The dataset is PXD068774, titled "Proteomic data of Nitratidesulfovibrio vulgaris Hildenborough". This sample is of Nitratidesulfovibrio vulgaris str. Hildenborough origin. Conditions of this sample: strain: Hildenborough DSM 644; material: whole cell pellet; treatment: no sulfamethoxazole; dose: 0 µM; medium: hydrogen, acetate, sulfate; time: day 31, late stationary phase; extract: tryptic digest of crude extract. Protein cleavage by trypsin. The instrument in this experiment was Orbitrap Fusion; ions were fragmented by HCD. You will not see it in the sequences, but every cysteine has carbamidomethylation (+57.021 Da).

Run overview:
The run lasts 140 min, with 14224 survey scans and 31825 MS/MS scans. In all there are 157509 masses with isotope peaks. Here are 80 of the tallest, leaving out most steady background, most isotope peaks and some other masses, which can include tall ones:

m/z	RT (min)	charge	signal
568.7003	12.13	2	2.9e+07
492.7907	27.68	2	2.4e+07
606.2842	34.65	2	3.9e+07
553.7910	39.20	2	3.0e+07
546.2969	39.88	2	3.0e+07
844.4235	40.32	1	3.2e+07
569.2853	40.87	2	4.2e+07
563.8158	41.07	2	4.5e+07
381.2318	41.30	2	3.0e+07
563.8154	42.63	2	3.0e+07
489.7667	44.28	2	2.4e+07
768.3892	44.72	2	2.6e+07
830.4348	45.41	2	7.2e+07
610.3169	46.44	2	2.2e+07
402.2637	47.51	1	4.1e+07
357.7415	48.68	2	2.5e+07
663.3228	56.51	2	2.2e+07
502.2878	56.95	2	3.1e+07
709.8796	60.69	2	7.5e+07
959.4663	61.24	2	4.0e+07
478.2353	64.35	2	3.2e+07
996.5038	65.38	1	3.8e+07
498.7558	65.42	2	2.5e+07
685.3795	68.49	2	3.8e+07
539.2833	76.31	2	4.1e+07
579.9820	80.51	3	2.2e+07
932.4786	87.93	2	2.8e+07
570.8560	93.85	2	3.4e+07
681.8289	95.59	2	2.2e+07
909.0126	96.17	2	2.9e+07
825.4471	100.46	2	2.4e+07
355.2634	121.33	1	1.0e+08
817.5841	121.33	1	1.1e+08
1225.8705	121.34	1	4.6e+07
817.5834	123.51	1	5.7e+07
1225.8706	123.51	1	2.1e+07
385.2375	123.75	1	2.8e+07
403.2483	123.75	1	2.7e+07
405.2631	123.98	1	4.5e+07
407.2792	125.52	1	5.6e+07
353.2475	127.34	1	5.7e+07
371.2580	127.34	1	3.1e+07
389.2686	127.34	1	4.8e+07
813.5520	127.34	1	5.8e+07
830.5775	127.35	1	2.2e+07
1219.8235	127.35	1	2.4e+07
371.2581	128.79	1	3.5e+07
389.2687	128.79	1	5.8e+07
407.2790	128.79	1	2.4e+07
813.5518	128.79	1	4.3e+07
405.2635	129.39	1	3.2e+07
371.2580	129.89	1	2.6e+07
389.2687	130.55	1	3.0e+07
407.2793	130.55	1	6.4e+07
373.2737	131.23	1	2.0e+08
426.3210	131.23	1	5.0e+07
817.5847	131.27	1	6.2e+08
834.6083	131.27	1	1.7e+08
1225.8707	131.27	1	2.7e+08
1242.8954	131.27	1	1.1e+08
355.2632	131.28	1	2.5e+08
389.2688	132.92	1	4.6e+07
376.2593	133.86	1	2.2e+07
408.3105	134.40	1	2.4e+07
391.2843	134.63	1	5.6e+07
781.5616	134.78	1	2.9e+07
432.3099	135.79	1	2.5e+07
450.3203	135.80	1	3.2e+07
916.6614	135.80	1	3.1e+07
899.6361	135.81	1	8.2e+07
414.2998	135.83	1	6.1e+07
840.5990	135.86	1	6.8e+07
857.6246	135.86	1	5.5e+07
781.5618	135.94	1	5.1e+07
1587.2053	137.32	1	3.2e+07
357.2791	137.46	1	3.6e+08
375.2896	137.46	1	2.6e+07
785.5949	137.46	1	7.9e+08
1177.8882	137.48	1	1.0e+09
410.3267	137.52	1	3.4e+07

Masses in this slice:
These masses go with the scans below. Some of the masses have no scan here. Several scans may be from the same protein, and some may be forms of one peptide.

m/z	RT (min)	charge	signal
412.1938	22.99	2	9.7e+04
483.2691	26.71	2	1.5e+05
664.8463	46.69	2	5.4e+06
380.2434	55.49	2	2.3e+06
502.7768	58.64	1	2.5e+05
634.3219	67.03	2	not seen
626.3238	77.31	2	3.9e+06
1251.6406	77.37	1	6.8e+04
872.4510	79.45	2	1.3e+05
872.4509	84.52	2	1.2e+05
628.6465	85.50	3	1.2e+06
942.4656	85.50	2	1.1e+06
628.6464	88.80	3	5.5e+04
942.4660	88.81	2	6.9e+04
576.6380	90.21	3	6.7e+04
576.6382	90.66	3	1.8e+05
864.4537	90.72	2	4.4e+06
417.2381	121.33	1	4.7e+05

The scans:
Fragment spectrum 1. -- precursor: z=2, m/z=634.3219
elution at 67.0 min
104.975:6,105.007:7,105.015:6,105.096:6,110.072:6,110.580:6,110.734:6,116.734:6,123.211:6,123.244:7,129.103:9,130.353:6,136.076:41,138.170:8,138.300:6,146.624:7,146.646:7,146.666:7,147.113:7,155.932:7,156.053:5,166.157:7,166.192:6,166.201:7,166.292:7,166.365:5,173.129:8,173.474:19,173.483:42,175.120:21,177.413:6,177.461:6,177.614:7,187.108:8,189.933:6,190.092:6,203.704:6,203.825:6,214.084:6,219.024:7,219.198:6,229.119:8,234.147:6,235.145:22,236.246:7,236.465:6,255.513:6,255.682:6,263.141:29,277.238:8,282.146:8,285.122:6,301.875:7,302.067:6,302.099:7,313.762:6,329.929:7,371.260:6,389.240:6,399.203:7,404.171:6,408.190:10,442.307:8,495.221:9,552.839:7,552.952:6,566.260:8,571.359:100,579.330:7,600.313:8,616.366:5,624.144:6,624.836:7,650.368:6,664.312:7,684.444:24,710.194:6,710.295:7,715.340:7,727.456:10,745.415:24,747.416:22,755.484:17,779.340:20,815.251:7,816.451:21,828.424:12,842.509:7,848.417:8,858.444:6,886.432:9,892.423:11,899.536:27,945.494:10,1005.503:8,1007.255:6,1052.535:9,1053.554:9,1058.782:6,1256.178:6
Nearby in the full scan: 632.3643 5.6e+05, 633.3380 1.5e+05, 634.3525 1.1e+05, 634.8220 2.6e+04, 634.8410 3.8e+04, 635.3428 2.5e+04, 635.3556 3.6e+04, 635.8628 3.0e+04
Matched peaks: 175.120 y1 | 664.312 y5 | 779.340 y6 | 892.423 y7 | 1005.503 y8 | 263.141 b2 | 600.313 y5-CH4SO | 715.340 y6-CH4SO | 828.424 y7-CH4SO | 235.145 a2 | 136.076 imm Y
Assignment: VYILDM(ox)NLDR
Match confidence: confident
Close rivals: nothing close

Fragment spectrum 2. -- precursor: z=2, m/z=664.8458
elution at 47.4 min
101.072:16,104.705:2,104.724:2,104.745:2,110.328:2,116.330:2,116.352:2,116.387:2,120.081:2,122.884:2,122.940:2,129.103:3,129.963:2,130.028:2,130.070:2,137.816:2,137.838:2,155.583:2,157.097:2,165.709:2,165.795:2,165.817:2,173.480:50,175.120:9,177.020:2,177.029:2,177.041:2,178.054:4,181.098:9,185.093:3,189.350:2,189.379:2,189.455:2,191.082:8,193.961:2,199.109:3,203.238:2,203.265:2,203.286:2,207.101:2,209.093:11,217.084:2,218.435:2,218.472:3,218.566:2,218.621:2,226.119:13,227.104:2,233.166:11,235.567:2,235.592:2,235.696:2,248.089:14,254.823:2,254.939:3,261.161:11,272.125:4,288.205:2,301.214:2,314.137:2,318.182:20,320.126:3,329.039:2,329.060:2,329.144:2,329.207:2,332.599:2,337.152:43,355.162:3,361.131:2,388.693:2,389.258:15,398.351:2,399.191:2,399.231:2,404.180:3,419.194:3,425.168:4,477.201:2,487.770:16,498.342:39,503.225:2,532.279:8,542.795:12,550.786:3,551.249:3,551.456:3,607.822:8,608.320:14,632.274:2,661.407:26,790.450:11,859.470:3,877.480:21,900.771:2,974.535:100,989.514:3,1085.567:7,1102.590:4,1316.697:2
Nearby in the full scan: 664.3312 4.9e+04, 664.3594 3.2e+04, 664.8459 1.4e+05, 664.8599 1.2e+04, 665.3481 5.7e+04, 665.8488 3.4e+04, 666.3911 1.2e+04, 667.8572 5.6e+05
Matched peaks: 175.120 y1 | 288.205 y2 | 498.342 y4 | 661.407 y5 | 790.450 y6 | 877.480 y7 | 974.535 y8 | 487.770 y8++ | 1102.590 y9 | 227.104 b2 | 355.162 b3 | 859.470 y7-H2O | 1085.567 y9-NH3 | 542.795 y9-H2O++ | 209.093 b2-H2O | 337.152 b3-H2O | 199.109 a2 | 157.097 internal PS-CO | 185.093 internal PS | 217.084 internal SE | 226.119 internal PQ | 314.137 internal PSE | 477.201 internal PSEY | 101.072 imm Q
Assignment: EPQPSEYPLIR
Match confidence: confident
Close rivals: nothing close

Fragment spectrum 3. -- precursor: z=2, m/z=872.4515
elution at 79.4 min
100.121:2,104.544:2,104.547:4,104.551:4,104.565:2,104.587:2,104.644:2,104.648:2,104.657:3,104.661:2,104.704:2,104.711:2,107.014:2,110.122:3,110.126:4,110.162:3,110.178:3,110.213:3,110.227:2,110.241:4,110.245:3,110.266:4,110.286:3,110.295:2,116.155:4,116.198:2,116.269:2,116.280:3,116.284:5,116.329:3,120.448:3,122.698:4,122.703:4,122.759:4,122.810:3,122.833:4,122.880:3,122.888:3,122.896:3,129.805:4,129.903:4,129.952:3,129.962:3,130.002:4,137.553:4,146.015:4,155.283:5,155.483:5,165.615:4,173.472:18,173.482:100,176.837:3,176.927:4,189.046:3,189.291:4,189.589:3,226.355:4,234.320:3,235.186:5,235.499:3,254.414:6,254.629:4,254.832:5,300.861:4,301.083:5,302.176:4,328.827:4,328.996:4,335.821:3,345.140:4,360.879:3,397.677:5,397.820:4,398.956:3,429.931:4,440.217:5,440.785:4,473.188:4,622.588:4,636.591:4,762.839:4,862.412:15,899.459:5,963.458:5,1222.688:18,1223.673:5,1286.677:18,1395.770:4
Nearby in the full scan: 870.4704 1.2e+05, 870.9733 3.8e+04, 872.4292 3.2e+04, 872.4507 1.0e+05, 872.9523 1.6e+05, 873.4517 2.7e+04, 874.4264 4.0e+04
Matched peaks: 862.412 y8 | 963.458 y9 | 1286.677 y12 | 345.140 b4 | 899.459 y9-CH4SO | 440.217 b5-H2O
Assignment: ADGTLPLLTPM(ox)SEVAGR
Match confidence: probable
Close rivals: nothing close

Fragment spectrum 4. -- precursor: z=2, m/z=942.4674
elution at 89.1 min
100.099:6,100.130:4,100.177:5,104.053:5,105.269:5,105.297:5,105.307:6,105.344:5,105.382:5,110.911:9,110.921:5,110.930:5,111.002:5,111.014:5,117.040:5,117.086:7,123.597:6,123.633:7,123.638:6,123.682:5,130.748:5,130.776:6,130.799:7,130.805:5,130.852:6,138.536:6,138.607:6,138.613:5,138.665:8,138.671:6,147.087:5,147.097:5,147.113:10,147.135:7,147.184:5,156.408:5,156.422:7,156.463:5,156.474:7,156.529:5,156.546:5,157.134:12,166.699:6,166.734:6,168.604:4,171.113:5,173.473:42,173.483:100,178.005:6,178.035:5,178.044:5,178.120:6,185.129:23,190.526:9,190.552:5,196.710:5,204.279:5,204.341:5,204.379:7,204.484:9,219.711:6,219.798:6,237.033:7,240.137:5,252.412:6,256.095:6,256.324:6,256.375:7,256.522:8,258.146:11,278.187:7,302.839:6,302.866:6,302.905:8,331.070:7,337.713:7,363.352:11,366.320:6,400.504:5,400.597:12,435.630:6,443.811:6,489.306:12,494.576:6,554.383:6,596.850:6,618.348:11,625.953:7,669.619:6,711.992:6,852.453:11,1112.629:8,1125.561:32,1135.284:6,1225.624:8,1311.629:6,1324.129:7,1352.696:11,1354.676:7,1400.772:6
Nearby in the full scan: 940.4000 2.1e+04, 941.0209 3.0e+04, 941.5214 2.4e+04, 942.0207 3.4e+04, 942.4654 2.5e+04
Matched peaks: 147.113 y1 | 489.306 y4 | 618.348 y5 | 852.453 y7 | 1125.561 y9 | 1352.696 y12 | 185.129 b2 | 258.146 y2-NH3 | 157.134 a2 | 104.053 imm M
Assignment: ALMDTGAVCIAYETIQK
Match confidence: probable
Close rivals: nothing close

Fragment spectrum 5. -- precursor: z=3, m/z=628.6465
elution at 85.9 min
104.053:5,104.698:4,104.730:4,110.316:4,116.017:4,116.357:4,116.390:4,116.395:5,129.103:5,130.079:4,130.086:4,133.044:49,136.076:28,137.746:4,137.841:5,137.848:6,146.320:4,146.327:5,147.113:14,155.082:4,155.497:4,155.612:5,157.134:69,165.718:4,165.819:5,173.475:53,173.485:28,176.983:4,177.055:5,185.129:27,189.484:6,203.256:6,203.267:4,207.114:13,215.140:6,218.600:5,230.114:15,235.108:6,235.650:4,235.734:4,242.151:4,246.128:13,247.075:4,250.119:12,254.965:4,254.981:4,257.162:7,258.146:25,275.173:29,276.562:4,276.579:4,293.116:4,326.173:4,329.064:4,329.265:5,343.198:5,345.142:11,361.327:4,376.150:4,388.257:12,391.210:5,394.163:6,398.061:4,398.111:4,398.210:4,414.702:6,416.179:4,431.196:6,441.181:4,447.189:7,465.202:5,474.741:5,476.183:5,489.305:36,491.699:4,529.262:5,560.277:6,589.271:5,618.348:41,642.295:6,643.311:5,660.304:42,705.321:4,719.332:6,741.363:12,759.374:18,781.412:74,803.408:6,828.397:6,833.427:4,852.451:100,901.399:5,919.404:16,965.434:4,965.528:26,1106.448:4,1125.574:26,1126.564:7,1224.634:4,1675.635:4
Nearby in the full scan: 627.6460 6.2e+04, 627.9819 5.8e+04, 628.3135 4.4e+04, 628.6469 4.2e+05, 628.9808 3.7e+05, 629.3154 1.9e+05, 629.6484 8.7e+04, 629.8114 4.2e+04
Same neutral mass as scan 4, in a different charge state, but 3 min earlier. Shared peaks include scan 4's b2, y1, y4, y5, y7 and y9.
Matched peaks: 147.113 y1 | 275.173 y2 | 388.257 y3 | 489.305 y4 | 618.348 y5 | 781.412 y6 | 391.210 y6++ | 852.451 y7 | 965.528 y8 | 1125.574 y9 | 1224.634 y10 | 185.129 b2 | 431.196 b4 | 589.271 b6 | 660.304 b7 | 759.374 b8 | 919.404 b9 | 129.103 y1-H2O | 130.086 y1-NH3 | 257.162 y2-H2O | 258.146 y2-NH3 | 642.295 b7-H2O | 741.363 b8-H2O | 901.399 b9-H2O | 157.134 a2 | 207.114 internal AY-CO | 215.140 internal TI | 230.114 internal TGA | 235.108 internal AY | 242.151 internal IQ | 247.075 internal MD | 293.116 internal YE | 343.198 internal TIQ | 345.142 internal DTGA | 376.150 internal YET-H2O | 394.163 internal YET | 465.202 internal AYET | 104.053 imm M | 133.044 imm C(cam) | 136.076 imm Y
Assignment: ALMDTGAVCIAYETIQK
Match confidence: confident
Close rivals: nothing close

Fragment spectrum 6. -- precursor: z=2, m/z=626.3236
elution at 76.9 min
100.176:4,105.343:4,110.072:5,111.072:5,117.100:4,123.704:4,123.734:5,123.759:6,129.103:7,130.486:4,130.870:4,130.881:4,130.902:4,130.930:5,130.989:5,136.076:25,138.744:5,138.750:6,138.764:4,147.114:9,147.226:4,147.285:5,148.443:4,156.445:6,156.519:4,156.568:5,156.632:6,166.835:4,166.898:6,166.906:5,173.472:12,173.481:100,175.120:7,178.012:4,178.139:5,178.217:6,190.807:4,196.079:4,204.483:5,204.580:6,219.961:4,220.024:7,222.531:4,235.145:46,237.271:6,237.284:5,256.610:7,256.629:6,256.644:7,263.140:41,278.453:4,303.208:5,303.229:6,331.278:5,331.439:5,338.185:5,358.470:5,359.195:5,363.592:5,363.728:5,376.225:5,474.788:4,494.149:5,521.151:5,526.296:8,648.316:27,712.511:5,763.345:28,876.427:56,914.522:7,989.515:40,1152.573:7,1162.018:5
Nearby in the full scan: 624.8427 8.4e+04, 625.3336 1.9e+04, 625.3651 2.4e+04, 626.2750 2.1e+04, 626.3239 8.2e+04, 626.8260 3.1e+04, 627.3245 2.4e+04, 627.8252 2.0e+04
Relative to scan 1, this peptide measures about 16.00 Da lighter. The peaks in common include scan 1's b2 and y1. Moved by the same mass: scan 1's y5 to 648.316, y6 to 763.345, y7 to 876.427, y8 to 989.515.
Matched peaks: 175.120 y1 | 648.316 y5 | 763.345 y6 | 876.427 y7 | 989.515 y8 | 1152.573 y9 | 263.140 b2 | 376.225 b3 | 235.145 a2 | 136.076 imm Y
Assignment: VYILDMNLDR
Match confidence: confident
Close rivals: nothing close

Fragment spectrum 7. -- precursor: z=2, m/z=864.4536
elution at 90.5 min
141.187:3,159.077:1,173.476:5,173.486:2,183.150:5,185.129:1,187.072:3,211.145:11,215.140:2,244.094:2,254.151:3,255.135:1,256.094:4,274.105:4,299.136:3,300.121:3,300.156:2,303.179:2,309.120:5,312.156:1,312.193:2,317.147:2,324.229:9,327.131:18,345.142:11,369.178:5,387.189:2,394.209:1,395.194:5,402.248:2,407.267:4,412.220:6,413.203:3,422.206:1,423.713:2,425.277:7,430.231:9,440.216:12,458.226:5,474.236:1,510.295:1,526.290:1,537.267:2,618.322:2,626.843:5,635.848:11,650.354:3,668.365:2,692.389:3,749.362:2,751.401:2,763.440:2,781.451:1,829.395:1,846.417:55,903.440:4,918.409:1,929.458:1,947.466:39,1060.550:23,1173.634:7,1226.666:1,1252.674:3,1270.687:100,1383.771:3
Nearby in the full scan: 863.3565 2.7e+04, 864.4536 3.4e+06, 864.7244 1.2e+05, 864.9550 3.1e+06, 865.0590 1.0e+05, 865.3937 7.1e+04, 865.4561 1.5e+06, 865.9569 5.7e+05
Relative to scan 3, the neutral mass is about 16.00 Da lighter. Shared peaks include that scan's b4. Moved by the same mass: that scan's y8 to 846.417, y9 to 947.466, y12 to 1270.687.
Matched peaks: 303.179 y3 | 402.248 y4 | 618.322 y6 | 749.362 y7 | 846.417 y8 | 423.713 y8++ | 947.466 y9 | 474.236 y9++ | 1060.550 y10 | 1173.634 y11 | 1270.687 y12 | 635.848 y12++ | 1383.771 y13 | 692.389 y13++ | 187.072 b2 | 244.094 b3 | 345.142 b4 | 458.226 b5 | 668.365 b7 | 781.451 b8 | 829.395 y8-NH3 | 929.458 y9-H2O | 1252.674 y12-H2O | 626.843 y12-H2O++ | 327.131 b4-H2O | 440.216 b5-H2O | 537.267 b6-H2O | 650.354 b7-H2O | 763.440 b8-H2O | 159.077 a2 | 317.147 a4 | 430.231 a5 | 183.150 internal LP-CO | 211.145 internal LP | 215.140 internal TL | 256.094 internal DGT-H2O | 274.105 internal DGT | 300.156 internal EVA | 312.193 internal TLP | 324.229 internal LPL | 387.189 internal DGTL | 425.277 internal TLPL
Assignment: ADGTLPLLTPMSEVAGR
Match confidence: confident
Close rivals: nothing close

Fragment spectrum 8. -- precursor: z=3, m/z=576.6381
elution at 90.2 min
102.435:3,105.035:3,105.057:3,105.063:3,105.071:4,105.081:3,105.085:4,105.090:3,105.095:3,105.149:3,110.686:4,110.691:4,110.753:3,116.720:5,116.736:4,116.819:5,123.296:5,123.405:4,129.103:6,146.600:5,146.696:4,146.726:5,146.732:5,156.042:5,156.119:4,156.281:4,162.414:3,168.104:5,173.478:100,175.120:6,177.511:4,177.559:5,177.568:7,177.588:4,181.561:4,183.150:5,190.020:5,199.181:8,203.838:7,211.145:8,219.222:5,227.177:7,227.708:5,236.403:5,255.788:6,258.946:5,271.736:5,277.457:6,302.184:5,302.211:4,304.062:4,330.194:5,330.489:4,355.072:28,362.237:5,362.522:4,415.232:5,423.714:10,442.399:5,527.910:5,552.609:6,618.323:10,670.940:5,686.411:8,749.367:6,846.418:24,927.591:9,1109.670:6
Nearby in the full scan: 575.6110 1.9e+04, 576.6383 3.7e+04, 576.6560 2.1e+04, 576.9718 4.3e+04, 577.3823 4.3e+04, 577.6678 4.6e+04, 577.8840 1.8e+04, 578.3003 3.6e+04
The same neutral mass as scan 7, in a different charge state and at about the same time. The peaks in common include scan 7's y6, y7, y8 and y8++.
Matched peaks: 175.120 y1 | 618.323 y6 | 749.367 y7 | 846.418 y8 | 423.714 y8++
Assignment: ADGTLPLLTPMSEVAGR
Match confidence: probable
Close rivals: nothing close

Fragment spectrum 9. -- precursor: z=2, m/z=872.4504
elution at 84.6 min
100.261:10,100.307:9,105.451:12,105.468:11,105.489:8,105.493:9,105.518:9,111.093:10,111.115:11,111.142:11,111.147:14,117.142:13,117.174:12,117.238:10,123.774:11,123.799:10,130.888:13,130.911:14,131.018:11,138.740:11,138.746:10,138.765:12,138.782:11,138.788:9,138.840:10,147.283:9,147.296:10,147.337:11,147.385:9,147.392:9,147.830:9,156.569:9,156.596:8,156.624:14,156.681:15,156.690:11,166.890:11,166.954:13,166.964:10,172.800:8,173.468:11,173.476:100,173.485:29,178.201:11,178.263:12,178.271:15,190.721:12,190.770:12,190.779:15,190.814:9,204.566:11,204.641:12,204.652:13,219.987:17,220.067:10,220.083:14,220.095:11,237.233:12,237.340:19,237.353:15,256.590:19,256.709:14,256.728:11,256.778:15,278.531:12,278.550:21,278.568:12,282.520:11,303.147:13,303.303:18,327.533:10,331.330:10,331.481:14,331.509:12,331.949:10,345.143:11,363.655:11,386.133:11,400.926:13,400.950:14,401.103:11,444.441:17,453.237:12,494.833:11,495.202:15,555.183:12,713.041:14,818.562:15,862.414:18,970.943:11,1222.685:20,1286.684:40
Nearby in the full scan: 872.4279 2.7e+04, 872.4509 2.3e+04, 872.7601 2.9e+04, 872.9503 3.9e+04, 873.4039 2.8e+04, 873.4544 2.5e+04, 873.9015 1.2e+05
The same precursor as scan 3, but 5 min later. Shared peaks include scan 3's b4, y8 and y12.
Matched peaks: 862.414 y8 | 1286.684 y12 | 345.143 b4 | 1222.685 y12-CH4SO
Assignment: ADGTLPLLTPM(ox)SEVAGR
Match confidence: possible
Close rivals: nothing close

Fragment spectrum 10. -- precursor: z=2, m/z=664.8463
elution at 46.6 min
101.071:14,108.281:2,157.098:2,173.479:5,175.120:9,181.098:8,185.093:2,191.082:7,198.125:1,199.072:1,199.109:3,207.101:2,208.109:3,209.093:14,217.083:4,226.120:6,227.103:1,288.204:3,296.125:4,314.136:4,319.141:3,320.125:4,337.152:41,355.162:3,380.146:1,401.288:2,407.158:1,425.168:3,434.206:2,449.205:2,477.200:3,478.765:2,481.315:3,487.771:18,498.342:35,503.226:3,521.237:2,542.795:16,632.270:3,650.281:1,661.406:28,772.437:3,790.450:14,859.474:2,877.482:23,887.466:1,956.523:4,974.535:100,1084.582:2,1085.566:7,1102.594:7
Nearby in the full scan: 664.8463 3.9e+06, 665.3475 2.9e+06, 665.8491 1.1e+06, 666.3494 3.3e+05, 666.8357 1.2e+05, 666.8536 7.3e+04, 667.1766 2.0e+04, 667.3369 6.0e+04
The same precursor as scan 2. Shared peaks include that scan's y2, y4, y5, y6, y7, y8, y8++ and y9.
Matched peaks: 175.120 y1 | 288.204 y2 | 401.288 y3 | 498.342 y4 | 661.406 y5 | 790.450 y6 | 877.482 y7 | 974.535 y8 | 487.771 y8++ | 1102.594 y9 | 227.103 b2 | 355.162 b3 | 481.315 y4-NH3 | 772.437 y6-H2O | 859.474 y7-H2O | 956.523 y8-H2O | 478.765 y8-H2O++ | 1084.582 y9-H2O | 1085.566 y9-NH3 | 542.795 y9-H2O++ | 209.093 b2-H2O | 337.152 b3-H2O | 434.206 b4-H2O | 521.237 b5-H2O | 650.281 b6-H2O | 199.109 a2 | 157.098 internal PS-CO | 185.093 internal PS | 198.125 internal PQ-CO | 199.072 internal SE-H2O | 217.083 internal SE | 226.120 internal PQ | 296.125 internal PSE-H2O | 314.136 internal PSE | 380.146 internal SEY | 477.200 internal PSEY | 101.071 imm Q
Assignment: EPQPSEYPLIR
Match confidence: confident
Close rivals: nothing close

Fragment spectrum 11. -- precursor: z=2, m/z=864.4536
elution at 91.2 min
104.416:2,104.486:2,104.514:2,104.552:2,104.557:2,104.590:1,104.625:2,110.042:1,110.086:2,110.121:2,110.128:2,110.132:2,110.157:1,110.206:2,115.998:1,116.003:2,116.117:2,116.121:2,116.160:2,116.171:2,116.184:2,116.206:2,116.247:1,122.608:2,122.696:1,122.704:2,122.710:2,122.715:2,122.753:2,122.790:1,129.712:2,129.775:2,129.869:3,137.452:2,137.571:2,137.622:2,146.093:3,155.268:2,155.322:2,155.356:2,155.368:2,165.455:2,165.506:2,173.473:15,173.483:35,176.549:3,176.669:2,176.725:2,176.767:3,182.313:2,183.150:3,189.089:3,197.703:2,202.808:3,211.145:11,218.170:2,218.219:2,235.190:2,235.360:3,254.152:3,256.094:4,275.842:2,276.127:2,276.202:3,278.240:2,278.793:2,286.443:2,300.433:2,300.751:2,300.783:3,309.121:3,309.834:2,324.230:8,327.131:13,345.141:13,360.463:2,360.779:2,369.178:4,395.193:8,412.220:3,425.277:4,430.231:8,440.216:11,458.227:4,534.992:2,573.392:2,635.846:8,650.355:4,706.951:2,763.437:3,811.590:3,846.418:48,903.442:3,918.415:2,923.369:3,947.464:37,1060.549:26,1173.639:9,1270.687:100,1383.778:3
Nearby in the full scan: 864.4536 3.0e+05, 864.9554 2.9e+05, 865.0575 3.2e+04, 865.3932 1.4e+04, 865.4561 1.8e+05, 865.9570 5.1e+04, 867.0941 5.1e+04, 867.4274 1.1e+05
The same precursor as scan 7. The peaks in common include scan 7's b5, y8, y9, y10, y11, y12, y12++ and y13.
Matched peaks: 846.418 y8 | 947.464 y9 | 1060.549 y10 | 1173.639 y11 | 1270.687 y12 | 635.846 y12++ | 1383.778 y13 | 345.141 b4 | 458.227 b5 | 327.131 b4-H2O | 440.216 b5-H2O | 650.355 b7-H2O | 763.437 b8-H2O | 430.231 a5 | 183.150 internal LP-CO | 211.145 internal LP | 324.230 internal LPL | 425.277 internal TLPL
Assignment: ADGTLPLLTPMSEVAGR
Match confidence: probable
Close rivals: nothing close

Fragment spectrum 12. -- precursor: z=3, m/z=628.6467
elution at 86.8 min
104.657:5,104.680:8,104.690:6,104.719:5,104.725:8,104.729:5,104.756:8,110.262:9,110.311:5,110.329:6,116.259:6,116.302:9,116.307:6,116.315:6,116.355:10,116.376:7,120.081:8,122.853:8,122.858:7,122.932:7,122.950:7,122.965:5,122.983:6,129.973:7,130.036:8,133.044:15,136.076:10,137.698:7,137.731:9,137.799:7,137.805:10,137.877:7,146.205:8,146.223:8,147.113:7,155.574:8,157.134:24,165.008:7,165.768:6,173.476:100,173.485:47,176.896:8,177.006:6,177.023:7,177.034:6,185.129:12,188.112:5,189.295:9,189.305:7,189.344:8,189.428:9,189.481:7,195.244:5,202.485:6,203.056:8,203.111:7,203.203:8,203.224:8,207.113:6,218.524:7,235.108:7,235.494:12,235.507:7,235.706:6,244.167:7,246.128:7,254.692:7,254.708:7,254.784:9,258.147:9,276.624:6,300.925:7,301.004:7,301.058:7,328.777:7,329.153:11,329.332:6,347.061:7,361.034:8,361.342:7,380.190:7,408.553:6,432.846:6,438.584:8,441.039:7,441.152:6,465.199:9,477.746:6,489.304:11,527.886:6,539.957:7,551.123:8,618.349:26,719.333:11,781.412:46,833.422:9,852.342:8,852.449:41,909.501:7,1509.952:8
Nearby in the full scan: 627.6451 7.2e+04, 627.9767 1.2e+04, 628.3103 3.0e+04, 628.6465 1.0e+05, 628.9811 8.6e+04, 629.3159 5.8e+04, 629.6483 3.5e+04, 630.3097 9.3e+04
Same precursor as scan 5. Recurring here: scan 5's b2, y1, y4, y5, y6 and y7.
Matched peaks: 147.113 y1 | 489.304 y4 | 618.349 y5 | 781.412 y6 | 852.449 y7 | 185.129 b2 | 258.147 y2-NH3 | 157.134 a2 | 133.044 imm C(cam) | 136.076 imm Y
Assignment: ALMDTGAVCIAYETIQK
Match confidence: probable
Close rivals: nothing close

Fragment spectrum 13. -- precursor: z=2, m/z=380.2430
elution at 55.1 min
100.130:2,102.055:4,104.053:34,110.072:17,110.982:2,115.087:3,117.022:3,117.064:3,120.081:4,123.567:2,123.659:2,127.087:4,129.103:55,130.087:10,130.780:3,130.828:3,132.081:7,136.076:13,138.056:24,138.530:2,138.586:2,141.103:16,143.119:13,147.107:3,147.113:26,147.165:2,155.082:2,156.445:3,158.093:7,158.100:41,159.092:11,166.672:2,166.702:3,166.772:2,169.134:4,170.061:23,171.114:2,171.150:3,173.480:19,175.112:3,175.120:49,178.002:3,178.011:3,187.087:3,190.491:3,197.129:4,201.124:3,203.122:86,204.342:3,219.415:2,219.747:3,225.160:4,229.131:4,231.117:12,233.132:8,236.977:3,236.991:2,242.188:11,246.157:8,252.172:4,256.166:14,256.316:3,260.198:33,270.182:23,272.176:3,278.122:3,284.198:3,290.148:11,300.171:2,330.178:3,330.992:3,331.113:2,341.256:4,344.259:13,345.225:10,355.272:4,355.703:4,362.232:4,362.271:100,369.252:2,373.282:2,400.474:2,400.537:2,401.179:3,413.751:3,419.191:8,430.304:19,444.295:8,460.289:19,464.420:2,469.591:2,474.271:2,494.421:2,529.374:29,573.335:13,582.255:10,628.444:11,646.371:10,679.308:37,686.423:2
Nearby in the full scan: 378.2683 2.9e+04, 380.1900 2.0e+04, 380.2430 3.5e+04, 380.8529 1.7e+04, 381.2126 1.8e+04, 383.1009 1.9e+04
Matched peaks: 147.113 y1 | 260.198 y2 | 373.282 y3 | 430.304 y4 | 529.374 y5 | 628.444 y6 | 231.117 b2 | 129.103 y1-H2O | 130.087 y1-NH3 | 242.188 y2-H2O | 355.272 y3-H2O | 203.122 a2 | 256.166 internal VVG | 270.182 internal VGI | 284.198 internal GIL | 369.252 internal VVGI | 104.053 imm M
Assignment: MVVGILK
Match confidence: confident
Close rivals: nothing close

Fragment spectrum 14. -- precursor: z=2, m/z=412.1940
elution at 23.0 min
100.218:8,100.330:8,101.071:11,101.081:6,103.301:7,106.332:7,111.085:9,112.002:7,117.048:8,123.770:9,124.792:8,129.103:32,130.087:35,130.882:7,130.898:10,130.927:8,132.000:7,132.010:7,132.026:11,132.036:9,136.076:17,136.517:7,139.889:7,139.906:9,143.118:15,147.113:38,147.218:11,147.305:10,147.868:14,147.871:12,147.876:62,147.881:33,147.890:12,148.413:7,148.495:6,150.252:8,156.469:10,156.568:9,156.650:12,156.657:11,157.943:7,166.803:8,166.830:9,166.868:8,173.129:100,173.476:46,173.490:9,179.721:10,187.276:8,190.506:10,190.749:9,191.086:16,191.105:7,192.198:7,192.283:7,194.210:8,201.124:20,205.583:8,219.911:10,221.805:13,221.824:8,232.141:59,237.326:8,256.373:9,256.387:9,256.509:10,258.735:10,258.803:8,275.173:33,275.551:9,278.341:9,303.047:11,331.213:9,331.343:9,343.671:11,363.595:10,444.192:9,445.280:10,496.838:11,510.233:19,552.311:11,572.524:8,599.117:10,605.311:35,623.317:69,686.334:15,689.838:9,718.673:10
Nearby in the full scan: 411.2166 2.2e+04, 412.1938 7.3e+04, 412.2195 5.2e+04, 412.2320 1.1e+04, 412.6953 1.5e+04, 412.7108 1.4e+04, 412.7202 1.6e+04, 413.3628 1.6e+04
Matched peaks: 147.113 y1 | 275.173 y3 | 445.280 y5 | 605.311 y6 | 129.103 y1-H2O | 130.087 y1-NH3 | 201.124 y2-NH3 | 191.086 a2
Assignment: M(ox)ACGLGAK
Match confidence: likely
Close rivals: nothing close

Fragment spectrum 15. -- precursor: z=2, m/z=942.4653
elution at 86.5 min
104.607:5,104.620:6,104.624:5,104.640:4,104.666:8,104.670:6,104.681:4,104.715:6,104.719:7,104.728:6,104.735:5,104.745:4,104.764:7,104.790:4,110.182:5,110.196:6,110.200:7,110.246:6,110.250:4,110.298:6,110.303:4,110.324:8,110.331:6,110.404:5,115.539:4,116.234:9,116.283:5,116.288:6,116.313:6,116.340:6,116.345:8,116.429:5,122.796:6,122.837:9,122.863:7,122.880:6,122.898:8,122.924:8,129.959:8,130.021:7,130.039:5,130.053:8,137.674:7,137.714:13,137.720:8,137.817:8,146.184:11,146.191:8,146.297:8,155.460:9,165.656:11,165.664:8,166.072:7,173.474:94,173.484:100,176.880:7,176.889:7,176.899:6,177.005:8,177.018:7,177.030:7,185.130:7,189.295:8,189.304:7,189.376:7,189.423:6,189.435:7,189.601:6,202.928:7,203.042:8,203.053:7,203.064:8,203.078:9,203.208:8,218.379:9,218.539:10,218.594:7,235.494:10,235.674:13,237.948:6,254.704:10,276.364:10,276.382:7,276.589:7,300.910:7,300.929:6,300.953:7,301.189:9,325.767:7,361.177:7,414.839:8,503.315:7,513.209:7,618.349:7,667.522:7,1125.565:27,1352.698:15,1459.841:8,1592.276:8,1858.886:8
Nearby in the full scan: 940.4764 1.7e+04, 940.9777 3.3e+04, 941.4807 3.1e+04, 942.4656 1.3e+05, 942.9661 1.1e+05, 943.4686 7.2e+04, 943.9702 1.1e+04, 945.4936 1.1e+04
Same neutral mass as scan 5, at another charge. Recurring here: scan 5's b2, y5 and y9.
Matched peaks: 618.349 y5 | 1125.565 y9 | 1352.698 y12 | 185.130 b2
Assignment: ALMDTGAVCIAYETIQK
Match confidence: probable
Close rivals: nothing close

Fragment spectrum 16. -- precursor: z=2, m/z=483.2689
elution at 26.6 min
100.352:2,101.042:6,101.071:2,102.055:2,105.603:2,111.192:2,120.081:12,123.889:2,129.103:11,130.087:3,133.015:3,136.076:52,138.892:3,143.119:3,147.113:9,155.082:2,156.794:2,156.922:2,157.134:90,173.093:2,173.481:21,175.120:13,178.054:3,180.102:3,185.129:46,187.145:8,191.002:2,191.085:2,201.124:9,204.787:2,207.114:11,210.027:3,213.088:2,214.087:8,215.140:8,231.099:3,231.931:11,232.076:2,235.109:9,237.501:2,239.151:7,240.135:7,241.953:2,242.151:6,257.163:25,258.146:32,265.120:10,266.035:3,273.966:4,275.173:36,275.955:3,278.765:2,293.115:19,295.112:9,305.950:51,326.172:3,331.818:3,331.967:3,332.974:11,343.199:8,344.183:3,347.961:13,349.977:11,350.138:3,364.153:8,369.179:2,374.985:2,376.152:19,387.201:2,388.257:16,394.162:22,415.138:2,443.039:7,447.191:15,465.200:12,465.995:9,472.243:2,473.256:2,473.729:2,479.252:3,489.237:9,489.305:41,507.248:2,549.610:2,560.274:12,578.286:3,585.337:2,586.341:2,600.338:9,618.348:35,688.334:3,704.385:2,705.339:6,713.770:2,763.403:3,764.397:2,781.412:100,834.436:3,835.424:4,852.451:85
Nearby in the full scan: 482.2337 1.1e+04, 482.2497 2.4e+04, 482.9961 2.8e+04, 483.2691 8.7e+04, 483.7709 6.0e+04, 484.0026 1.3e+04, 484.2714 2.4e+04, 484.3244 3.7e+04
Compared with scan 5, the neutral mass is about 918.39 Da lighter. Shared peaks include that scan's y1, y2, y3, y4, y5, y6 and y7.
Matched peaks: 147.113 y1 | 275.173 y2 | 388.257 y3 | 489.305 y4 | 618.348 y5 | 781.412 y6 | 852.451 y7 | 185.129 b2 | 578.286 b5 | 129.103 y1-H2O | 130.087 y1-NH3 | 257.163 y2-H2O | 258.146 y2-NH3 | 600.338 y5-H2O | 763.403 y6-H2O | 834.436 y7-H2O | 835.424 y7-NH3 | 560.274 b5-H2O | 157.134 a2 | 187.145 internal TI-CO | 207.114 internal AY-CO | 213.088 internal ET-H2O | 215.140 internal TI | 231.099 internal ET | 235.109 internal AY | 242.151 internal IQ | 265.120 internal YE-CO | 293.115 internal YE | 326.172 internal ETI-H2O | 343.199 internal TIQ | 344.183 internal ETI | 364.153 internal AYE | 376.152 internal YET-H2O | 394.162 internal YET | 465.200 internal AYET | 472.243 internal ETIQ | 507.248 internal YETI | 101.071 imm Q | 102.055 imm E | 136.076 imm Y
Assignment: IAYETIQK
Match confidence: confident
Close rivals: nothing close

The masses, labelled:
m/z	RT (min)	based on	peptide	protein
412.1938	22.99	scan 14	M(ox)ACGLGAK (uncertain)	ald, if the peptide is right
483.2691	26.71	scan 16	IAYETIQK	ald
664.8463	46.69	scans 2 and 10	EPQPSEYPLIR	ald
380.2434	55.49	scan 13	MVVGILK	ald
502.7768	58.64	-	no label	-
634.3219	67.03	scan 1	VYILDM(ox)NLDR	ald
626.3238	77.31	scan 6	VYILDMNLDR	ald
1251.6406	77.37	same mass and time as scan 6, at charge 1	VYILDMNLDR	ald
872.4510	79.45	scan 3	ADGTLPLLTPM(ox)SEVAGR	ald
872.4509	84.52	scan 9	ADGTLPLLTPM(ox)SEVAGR (uncertain)	ald, if the peptide is right
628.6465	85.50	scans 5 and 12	ALMDTGAVCIAYETIQK	ald
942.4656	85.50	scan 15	ALMDTGAVCIAYETIQK	ald
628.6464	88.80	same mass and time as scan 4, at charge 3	ALMDTGAVCIAYETIQK	ald
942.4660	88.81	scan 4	ALMDTGAVCIAYETIQK	ald
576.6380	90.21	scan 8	ADGTLPLLTPMSEVAGR	ald
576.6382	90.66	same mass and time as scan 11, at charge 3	ADGTLPLLTPMSEVAGR	ald
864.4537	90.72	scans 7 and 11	ADGTLPLLTPMSEVAGR	ald
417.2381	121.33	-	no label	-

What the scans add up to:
- Scans 1, 2, 3, 4, 5, 6, 7, 8, 10, 11, 12, 13, 15 and 16: 6 peptides of Alanine dehydrogenase (ald, Q72EK7). These scans cover residues 1-7, 76-86, 106-139 and 194-203 of its 370 residues. Scans 9 and 14 may belong here too.